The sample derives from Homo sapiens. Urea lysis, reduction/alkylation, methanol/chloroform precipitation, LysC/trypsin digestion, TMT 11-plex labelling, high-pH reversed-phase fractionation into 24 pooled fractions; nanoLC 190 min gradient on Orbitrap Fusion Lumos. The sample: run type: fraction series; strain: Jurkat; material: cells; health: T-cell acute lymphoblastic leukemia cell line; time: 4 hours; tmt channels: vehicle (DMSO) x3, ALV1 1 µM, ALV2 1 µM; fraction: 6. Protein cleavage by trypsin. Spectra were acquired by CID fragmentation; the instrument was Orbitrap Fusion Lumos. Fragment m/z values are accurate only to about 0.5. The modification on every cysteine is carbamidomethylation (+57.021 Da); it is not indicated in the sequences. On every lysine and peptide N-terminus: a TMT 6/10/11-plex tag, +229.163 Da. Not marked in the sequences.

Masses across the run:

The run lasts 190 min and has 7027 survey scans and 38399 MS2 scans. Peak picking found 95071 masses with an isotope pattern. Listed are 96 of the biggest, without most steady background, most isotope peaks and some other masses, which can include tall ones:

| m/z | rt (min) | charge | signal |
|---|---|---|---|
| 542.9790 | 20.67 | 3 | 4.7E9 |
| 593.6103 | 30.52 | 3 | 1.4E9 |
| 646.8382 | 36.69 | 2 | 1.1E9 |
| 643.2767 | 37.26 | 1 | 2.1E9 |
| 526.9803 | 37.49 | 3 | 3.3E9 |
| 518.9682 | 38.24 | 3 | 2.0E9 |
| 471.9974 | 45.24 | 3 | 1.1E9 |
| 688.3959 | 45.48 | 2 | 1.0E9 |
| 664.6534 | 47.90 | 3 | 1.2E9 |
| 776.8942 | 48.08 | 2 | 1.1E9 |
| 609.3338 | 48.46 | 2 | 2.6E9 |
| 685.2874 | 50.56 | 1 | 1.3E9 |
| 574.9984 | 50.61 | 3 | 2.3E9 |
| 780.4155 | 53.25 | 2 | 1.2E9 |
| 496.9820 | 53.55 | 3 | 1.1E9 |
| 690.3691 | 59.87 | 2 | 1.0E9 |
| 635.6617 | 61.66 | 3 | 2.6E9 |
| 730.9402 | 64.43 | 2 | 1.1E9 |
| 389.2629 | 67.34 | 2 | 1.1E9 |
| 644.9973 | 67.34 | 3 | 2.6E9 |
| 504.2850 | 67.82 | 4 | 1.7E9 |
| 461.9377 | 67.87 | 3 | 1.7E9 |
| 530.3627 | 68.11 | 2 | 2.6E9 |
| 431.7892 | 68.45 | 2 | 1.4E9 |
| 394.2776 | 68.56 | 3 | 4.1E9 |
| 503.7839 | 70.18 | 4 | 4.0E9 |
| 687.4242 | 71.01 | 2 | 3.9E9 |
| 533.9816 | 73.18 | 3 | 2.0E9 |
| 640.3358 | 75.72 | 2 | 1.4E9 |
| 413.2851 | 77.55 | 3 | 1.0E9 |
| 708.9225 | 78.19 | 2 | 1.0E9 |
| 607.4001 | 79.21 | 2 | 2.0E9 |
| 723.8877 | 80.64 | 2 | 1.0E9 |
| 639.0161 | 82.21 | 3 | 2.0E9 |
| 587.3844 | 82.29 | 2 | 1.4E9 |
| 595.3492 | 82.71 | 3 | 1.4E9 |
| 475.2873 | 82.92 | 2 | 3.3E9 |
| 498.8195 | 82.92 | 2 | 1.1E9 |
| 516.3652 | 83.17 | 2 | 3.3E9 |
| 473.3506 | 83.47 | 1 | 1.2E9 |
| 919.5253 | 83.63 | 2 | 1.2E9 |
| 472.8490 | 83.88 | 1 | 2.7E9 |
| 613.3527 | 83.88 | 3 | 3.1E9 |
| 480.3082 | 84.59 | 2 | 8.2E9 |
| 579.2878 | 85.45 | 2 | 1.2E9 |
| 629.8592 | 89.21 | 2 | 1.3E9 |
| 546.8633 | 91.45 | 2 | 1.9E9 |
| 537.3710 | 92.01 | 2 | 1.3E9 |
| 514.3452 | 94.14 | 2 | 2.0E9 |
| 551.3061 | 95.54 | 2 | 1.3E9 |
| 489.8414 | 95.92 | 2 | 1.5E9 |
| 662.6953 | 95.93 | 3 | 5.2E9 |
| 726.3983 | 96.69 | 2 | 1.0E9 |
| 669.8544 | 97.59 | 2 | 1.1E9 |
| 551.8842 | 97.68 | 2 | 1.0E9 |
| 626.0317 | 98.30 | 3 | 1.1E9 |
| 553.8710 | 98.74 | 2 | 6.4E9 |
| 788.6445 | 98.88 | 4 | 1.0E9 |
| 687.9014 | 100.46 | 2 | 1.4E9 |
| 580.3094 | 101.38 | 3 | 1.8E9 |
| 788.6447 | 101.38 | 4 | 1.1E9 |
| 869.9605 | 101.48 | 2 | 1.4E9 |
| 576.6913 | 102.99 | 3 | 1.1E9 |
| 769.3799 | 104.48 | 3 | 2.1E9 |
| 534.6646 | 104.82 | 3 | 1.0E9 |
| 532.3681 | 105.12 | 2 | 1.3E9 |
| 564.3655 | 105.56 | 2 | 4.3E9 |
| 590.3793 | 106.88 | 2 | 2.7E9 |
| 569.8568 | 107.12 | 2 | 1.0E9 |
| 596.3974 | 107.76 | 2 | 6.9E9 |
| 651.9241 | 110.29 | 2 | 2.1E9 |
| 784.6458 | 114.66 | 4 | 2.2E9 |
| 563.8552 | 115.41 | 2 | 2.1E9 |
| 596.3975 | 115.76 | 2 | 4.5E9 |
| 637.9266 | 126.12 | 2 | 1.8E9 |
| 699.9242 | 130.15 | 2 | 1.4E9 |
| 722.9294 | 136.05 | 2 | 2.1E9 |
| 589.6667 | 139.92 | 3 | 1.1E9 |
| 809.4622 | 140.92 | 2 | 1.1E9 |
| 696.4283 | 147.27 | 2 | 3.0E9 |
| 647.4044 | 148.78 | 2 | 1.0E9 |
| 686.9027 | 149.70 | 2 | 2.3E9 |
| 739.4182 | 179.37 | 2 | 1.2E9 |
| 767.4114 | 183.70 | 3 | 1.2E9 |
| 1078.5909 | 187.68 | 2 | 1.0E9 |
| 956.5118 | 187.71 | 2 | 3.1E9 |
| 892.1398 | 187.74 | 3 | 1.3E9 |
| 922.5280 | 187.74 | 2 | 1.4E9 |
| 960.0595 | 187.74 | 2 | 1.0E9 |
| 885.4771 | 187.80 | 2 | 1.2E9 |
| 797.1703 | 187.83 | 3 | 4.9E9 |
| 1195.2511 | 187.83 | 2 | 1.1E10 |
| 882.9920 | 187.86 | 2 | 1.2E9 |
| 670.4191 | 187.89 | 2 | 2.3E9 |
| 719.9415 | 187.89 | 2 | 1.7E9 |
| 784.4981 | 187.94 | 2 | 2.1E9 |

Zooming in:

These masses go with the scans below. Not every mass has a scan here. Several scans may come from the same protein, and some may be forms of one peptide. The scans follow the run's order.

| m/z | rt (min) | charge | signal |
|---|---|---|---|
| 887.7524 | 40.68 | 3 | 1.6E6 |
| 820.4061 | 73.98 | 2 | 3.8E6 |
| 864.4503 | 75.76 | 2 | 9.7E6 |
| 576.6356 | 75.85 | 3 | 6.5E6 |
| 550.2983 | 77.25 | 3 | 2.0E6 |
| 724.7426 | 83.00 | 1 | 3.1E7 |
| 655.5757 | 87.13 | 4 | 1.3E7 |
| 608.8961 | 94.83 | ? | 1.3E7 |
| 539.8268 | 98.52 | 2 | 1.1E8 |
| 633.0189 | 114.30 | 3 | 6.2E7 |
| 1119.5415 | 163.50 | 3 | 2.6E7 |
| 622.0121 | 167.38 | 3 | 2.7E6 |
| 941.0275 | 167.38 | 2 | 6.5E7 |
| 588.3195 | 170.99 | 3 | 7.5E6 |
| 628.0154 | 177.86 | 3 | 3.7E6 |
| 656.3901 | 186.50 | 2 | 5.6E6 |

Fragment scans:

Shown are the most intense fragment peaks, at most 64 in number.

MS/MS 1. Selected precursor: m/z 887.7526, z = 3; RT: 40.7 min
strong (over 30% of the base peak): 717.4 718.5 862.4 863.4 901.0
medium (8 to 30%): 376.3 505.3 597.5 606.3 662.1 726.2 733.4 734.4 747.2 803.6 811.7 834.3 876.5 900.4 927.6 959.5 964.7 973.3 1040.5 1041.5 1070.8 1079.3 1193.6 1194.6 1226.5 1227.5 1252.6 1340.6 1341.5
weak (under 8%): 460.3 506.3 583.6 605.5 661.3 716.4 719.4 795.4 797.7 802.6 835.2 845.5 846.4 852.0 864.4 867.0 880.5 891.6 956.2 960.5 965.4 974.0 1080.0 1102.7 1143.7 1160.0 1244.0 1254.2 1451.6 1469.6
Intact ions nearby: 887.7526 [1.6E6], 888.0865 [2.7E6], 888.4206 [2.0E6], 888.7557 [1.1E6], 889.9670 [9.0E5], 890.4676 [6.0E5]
Sequence: NNFGAEPPHQNGECYPN(+0.98)EK (confidence 98%)
Protein: Heat shock protein 105 kDa (HSPH1, Q92598)
Fragment annotation: y1 +K 376.3, y2 +E 505.3, y4 +PN(+0.98) 717.4, y5 +Y 880.5, y6 +C 1040.5, y8 +GE 1226.5, y9 +N 1340.6, y11++ +HQ 803.6, y12++ +P 852.0, y13++ +P 900.4, y14++ +E 965.4, y17++ +FGA 1102.7, y18++ +N 1160.0, b3 +NNF 605.5, b5 +GA 733.4, b6 +E 862.4, b7 +P 959.5, b9 +PH 1193.6, b9++ 597.5, b10++ +Q 661.3, b12++ +NG 747.2, b13++ +E 811.7, b15++ +CY 973.3, b17++ +PN(+0.98) 1079.3, b18++ +E 1143.7, y10-NH3 1451.6, b5-NH3 716.4, y2 M+1 506.3, b6 M+1 863.4, b7 M+1 960.5, y8 M+1 1227.5, y9 M+1 1341.5

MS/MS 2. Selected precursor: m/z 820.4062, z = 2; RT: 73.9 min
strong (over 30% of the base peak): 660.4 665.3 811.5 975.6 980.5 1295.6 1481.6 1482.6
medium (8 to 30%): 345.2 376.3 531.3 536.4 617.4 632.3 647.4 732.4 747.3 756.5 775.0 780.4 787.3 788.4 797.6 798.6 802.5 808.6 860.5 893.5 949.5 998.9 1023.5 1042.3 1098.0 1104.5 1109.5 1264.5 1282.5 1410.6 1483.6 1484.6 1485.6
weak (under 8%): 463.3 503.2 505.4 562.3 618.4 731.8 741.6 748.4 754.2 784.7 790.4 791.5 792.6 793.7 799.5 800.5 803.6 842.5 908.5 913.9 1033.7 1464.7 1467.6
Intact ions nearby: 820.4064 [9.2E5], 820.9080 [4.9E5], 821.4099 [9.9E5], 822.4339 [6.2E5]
Sequence: DWESLDECK (confidence 99%)
Protein: Zinc finger protein 195 (ZNF195, O14628)
Fragment annotation: y1 +K 376.3, y2 +C 536.4, y3 +E 665.3, y4 +D 780.4, y5 +L 893.5, y6 +S 980.5, y7 +E 1109.5, y8 +W 1295.6, b1 +D 345.2, b2 +W 531.3, b3 +E 660.4, b4 +S 747.3, b5 +L 860.5, b6 +D 975.6, b7 +E 1104.5, b8 +C 1264.5, y3-H2O 647.4, b5-H2O 842.5, a2 503.2, a3 632.3, precursor-H2O++ 811.5, b4 M+1 748.4

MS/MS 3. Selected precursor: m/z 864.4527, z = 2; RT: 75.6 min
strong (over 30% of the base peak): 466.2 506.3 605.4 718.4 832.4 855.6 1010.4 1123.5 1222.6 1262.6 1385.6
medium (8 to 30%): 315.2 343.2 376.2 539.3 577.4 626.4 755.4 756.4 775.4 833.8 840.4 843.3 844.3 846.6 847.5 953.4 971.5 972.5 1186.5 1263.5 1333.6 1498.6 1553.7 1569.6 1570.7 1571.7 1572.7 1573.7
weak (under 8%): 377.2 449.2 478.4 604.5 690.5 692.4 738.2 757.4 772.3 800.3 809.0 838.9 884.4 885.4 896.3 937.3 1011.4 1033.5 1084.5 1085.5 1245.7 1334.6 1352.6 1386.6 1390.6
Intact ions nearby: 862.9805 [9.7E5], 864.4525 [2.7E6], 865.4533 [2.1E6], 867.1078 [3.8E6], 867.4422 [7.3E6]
Sequence: LYVIGGSNNDAGYR (confidence 99%)
Protein: Kelch-like protein 22 (KLHL22, Q53GT1)
Fragment annotation: y4 466.2, y8 896.3, y9 +G 953.4, y10 +G 1010.4, y11 +I 1123.5, y12 +V 1222.6, y13 +Y 1385.6, b1 +L 343.2, b2 +Y 506.3, b3 +V 605.4, b4 +I 718.4, b5 +G 775.4, b6 +G 832.4, b8 +SN 1033.5, b10 +ND 1262.6, b11 +A 1333.6, b12 +G 1390.6, b13 +Y 1553.7, y4-NH3 449.2, b10-NH3 1245.7, a1 315.2, a2 478.4, a3 577.4, a4 690.5, precursor-H2O++ 855.6, y10 M+1 1011.4, b10 M+1 1263.5, b11 M+1 1334.6, y13 M+1 1386.6

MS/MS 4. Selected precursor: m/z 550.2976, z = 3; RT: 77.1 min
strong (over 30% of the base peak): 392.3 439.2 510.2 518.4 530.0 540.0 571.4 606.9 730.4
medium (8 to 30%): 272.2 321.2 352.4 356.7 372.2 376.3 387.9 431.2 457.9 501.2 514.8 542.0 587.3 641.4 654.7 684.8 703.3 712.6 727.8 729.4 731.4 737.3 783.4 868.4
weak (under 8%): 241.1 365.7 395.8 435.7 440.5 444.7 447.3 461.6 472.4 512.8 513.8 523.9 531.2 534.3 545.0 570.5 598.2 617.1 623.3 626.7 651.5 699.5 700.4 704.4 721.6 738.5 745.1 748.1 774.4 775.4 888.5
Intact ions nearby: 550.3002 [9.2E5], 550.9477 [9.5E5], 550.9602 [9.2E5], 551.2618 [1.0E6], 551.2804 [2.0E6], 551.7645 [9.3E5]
Sequence: no reliable match

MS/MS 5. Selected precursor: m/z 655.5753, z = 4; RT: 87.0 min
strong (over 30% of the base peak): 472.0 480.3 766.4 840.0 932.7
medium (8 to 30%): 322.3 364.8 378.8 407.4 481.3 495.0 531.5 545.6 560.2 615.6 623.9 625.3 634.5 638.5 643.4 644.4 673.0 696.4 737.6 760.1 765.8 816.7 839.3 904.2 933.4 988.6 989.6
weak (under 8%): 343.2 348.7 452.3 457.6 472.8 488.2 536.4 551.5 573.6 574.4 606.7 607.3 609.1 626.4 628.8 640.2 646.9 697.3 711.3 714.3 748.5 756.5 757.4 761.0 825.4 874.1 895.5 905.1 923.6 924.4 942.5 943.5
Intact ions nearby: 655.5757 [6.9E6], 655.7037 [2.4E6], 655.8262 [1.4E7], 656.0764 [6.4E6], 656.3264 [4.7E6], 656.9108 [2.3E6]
Sequence: LHYLGEFGEDQIYEAHQQGR (confidence 99%)
Protein: Marginal zone B- and B1-cell-specific protein (MZB1, Q8WU39)
Fragment annotation: y4 488.2, y5 +H 625.3, y6 +A 696.4, y7 +E 825.4, y8 +Y 988.6, y8++ 495.0, y10++ +QI 615.6, y11++ +D 673.0, y12++ +E 737.6, y13++ +G 765.8, y14++ +F 839.3, y14+++ 560.2, y15++ +E 904.2, y16++ +G 932.7, b2 +LH 480.3, b3 +Y 643.4, b3++ 322.3, b4 +L 756.5, b4++ 378.8, b5++ +G 407.4, b6 +E 942.5, b6++ 472.0, b7++ +F 545.6, b9++ +GE 638.5, b11++ +DQ 760.1, b12++ +I 816.7, a2 452.3, b2 M+1 481.3, y5 M+1 626.4, b3 M+1 644.4, y6 M+1 697.3, b6 M+1 943.5

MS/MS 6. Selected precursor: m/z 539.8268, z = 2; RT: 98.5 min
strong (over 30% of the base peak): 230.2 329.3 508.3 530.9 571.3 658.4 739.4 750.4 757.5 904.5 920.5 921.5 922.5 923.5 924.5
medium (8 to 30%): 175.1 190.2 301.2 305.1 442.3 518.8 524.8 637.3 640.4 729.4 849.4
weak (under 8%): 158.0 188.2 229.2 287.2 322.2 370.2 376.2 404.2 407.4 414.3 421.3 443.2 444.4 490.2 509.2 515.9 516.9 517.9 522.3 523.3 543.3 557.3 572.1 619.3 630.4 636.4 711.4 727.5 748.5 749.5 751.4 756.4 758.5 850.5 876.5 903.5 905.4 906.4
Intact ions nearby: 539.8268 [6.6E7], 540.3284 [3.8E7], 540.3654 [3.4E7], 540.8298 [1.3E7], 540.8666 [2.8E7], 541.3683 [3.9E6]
Sequence: VLESVFR (confidence 99%)
Protein: Polycomb group RING finger protein 6 (PCGF6, Q9BYE7)
Fragment annotation: y1 +R 175.1, y2 +F 322.2, y3 +V 421.3, y4 +S 508.3, y5 +E 637.3, y6 +L 750.4, b1 +V 329.3, b2 +L 442.3, b3 +E 571.3, b4 +S 658.4, b5 +V 757.5, b6 +F 904.5, y1-NH3 158.0, y2-NH3 305.1, y3-NH3 404.2, y4-H2O 490.2, y5-H2O 619.3, b4-H2O 640.4, b5-H2O 739.4, a1 301.2, a2 414.3, a3 543.3, a4 630.4, a5 729.4, a6 876.5, precursor-H2O++ 530.9, b2 M+1 443.2, y4 M+1 509.2, y6 M+1 751.4, b5 M+1 758.5, b6 M+1 905.4

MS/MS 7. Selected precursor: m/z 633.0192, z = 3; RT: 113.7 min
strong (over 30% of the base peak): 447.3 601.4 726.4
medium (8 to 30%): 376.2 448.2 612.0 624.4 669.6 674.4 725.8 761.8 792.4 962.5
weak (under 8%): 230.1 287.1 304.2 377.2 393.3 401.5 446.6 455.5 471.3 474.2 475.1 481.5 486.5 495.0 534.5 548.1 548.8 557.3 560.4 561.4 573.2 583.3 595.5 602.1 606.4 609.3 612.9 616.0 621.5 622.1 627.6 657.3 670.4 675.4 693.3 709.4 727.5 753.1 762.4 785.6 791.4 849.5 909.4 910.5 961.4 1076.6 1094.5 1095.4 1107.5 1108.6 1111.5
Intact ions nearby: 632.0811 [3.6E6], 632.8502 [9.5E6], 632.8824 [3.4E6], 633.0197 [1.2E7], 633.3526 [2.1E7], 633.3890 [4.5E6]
Sequence: AVAYQM(+15.99)WQNLAK (confidence 99%)
Protein: Marginal zone B- and B1-cell-specific protein (MZB1, Q8WU39)
Fragment annotation: y1 +K 376.2, y2 +A 447.3, y3 +L 560.4, y4 +N 674.4, y6++ +WQ 495.0, b3 +AVA 471.3, b5 +YQ 762.4, b6 +M(+15.99) 909.4, b8++ +WQ 612.0, b9++ +N 669.6, b10++ +L 725.8, b11++ +A 761.8, a4 606.4, y1 M+1 377.2, y2 M+1 448.2

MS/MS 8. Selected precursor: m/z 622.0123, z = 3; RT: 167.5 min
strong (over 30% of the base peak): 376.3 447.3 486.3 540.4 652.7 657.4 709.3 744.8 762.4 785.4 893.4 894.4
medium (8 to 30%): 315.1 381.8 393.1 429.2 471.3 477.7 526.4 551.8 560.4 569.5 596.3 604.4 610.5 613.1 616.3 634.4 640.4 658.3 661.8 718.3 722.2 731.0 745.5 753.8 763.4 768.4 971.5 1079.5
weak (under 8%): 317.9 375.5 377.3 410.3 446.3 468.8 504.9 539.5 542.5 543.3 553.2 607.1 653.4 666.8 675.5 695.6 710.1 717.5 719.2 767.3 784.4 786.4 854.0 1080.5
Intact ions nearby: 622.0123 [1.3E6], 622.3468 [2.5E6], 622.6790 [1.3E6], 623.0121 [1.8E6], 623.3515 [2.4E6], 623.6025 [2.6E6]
Relative to scan 7, the neutral mass is about 33.02 Da lighter. Recurring here: that scan's b3, b5, y1, y2 and y3. Moved by the same mass, divided by the ion's charge: that scan's b9++ to 652.7, b10++ to 709.3, b11++ to 744.8.
Sequence: AVAYQMWQN(-17.03)LAK (confidence 75%)
Protein: Marginal zone B- and B1-cell-specific protein (MZB1, Q8WU39), if the peptide is right
Fragment annotation: y1 +K 376.3, y2 +A 447.3, y3 +L 560.4, y4 +N(-17.03) 657.4, y5 +Q 785.4, y6 +W 971.5, y6++ 486.3, y7++ +M 551.8, b3 +AVA 471.3, b4 +Y 634.4, b5 +Q 762.4, b6 +M 893.4, b7 +W 1079.5, b7++ 540.4, b8++ +Q 604.4, b9++ +N(-17.03) 652.7, b10++ +L 709.3, b11++ +A 744.8, y2-H2O 429.2, y4-NH3 640.4, y5-NH3 768.4, y1 M+1 377.3, y4 M+1 658.3, b5 M+1 763.4, y5 M+1 786.4, b6 M+1 894.4, b7 M+1 1080.5

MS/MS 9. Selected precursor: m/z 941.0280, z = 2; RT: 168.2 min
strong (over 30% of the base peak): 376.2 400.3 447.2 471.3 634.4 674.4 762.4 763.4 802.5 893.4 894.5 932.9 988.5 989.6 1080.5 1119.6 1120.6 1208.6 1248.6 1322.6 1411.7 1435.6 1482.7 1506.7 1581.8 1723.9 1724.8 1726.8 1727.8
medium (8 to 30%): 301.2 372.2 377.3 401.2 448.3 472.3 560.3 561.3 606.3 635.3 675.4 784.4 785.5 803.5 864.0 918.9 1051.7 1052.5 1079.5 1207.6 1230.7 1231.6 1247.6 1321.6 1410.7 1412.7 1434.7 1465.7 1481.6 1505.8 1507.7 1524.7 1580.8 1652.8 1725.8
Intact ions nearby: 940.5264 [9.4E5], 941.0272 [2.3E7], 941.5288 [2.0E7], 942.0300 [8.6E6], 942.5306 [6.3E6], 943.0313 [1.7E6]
Relative to scan 7, the neutral mass is about 15.99 Da lighter. Recurring here: that scan's b3, b5, y1, y2 and y4. Moved by the same mass: that scan's b6 to 893.4.
Sequence: AVAYQMWQNLAK (confidence 99%)
Protein: Marginal zone B- and B1-cell-specific protein (MZB1, Q8WU39)
Fragment annotation: y1 +K 376.2, y2 +A 447.2, y4 +NL 674.4, y5 +Q 802.5, y6 +W 988.5, y7 +M 1119.6, y8 +Q 1247.6, y9 +Y 1410.7, y10 +A 1481.6, y11 +V 1580.8, b1 +A 301.2, b2 +V 400.3, b3 +A 471.3, b4 +Y 634.4, b5 +Q 762.4, b6 +M 893.4, b7 +W 1079.5, b8 +Q 1207.6, b9 +N 1321.6, b10 +L 1434.7, b11 +A 1505.8, y5-H2O 784.4, y5-NH3 785.5, y8-NH3 1230.7, a2 372.2, a4 606.3, y3 or y7++ 560.3, y1 M+1 377.3, b2 M+1 401.2, y2 M+1 448.3, b3 M+1 472.3, b4 M+1 635.3, y4 M+1 675.4

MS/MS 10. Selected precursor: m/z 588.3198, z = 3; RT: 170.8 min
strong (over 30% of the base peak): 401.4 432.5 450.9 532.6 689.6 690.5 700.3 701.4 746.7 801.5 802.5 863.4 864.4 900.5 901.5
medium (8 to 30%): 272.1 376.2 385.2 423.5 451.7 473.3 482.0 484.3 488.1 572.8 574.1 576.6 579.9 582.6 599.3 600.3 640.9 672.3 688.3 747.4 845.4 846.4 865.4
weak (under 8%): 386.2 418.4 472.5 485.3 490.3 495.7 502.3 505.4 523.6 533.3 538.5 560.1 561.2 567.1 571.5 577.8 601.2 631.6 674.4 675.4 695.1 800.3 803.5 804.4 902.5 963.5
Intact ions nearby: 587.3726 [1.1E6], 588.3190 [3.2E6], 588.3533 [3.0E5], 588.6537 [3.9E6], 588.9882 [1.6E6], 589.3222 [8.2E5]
Sequence: ELSELVYTDVLD(-18.01)R (confidence 80%)
Protein: Marginal zone B- and B1-cell-specific protein (MZB1, Q8WU39), if the peptide is right
Fragment annotation: y2 +D(-18.01)R 272.1, y3 +L 385.2, y4 +V 484.3, y5 +D 599.3, y6 +T 700.3, y7 +Y 863.4, y7++ 432.5, y8++ +V 482.0, y9++ +L 538.5, b4 688.3, b5 +L 801.5, b6 +V 900.5, b6++ 450.9, b7++ +Y 532.6, b11++ 746.7, y7-H2O 845.4, y3 M+1 386.2

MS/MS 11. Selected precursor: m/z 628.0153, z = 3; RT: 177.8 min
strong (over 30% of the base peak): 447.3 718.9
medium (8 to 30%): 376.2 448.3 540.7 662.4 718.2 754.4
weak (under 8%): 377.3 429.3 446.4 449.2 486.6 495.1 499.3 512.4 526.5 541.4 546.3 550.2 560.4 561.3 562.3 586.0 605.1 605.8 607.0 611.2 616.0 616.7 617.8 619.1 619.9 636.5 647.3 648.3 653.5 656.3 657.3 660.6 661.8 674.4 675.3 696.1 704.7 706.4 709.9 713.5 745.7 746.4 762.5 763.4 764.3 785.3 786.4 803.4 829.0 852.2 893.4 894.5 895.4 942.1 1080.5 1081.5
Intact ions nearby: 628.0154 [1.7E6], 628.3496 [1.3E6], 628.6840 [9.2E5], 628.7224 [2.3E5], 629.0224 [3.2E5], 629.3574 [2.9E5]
Compared with scan 9, this peptide measures about 0.98 Da heavier. Shared peaks include that scan's y1, y2 and y4.
Sequence: AVAYQ(+0.98)MWQNLAK (confidence 70%); else AVAYQMWQ(+0.98)NLAK (confidence 20%); else AVAYQMWQN(+0.98)LAK (confidence 5%)
The peaks do not settle the modification site.
Protein: Marginal zone B- and B1-cell-specific protein (MZB1, Q8WU39)
Fragment annotation, assuming the first: y1 +K 376.2, y2 +A 447.3, y4 +NL 674.4, b5 763.4, b6 +M 894.5, b7++ +W 540.7, b10++ +QNL 718.2, b11++ +A 754.4, y4-H2O 656.3, y1 M+1 377.3, y2 M+1 448.3, y4-H2O M+1 657.3, b5 M+1 764.3, b6 M+1 895.4

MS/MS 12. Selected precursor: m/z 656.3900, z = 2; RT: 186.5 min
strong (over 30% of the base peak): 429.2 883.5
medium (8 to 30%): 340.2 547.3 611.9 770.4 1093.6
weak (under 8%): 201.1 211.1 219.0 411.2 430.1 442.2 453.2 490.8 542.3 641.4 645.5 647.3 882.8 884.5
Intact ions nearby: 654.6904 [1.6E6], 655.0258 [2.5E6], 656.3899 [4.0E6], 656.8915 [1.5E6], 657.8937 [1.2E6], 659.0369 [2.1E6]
Sequence: VVNVELPIEA (confidence 99%)
Protein: Heat shock protein 105 kDa (HSPH1, Q92598)
Fragment annotation: y2 +EA 219.0, y4 +PI 429.2, b4 641.4, b6 +EL 883.5, b8 +PI 1093.6, y2-H2O 201.1, y4-H2O 411.2, y7 or b5 770.4, precursor-H2O++ 647.3, y4 M+1 430.1

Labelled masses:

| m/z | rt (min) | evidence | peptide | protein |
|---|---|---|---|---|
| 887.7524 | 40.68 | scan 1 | NNFGAEPPHQNGECYPN(+0.98)EK | HSPH1 |
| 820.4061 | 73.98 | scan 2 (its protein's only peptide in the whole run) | DWESLDECK | ZNF195 (rests on one peptide) |
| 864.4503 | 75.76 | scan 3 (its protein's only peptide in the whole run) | LYVIGGSNNDAGYR | KLHL22 (rests on one peptide) |
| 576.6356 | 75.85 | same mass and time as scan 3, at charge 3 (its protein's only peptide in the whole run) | LYVIGGSNNDAGYR | KLHL22 (rests on one peptide) |
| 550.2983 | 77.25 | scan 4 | not assigned | - |
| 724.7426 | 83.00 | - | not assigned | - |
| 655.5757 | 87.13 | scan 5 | LHYLGEFGEDQIYEAHQQGR | MZB1 |
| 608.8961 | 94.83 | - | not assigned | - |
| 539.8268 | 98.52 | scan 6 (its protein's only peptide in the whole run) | VLESVFR | PCGF6 (rests on one peptide) |
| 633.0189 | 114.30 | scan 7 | AVAYQM(+15.99)WQNLAK | MZB1 |
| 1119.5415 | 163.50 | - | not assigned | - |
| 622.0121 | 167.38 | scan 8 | AVAYQMWQN(-17.03)LAK (uncertain) | MZB1, if the peptide is right |
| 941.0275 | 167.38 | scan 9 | AVAYQMWQNLAK | MZB1 |
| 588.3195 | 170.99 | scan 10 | ELSELVYTDVLD(-18.01)R (uncertain) | MZB1, if the peptide is right |
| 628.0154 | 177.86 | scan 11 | AVAYQ(+0.98)MWQNLAK (site uncertain) | MZB1 |
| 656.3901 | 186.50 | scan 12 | VVNVELPIEA | HSPH1 |

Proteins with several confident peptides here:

- Scans 1 and 12: 2 peptides of Heat shock protein 105 kDa (HSPH1, Q92598). These scans cover residues 591-600 and 832-850 of its 858 residues.
- Scans 5, 7, 9 and 11: 2 peptides of Marginal zone B- and B1-cell-specific protein (MZB1, Q8WU39). These scans cover residues 55-66 and 144-163 of its 189 residues. Scans 8 and 10 may belong here too.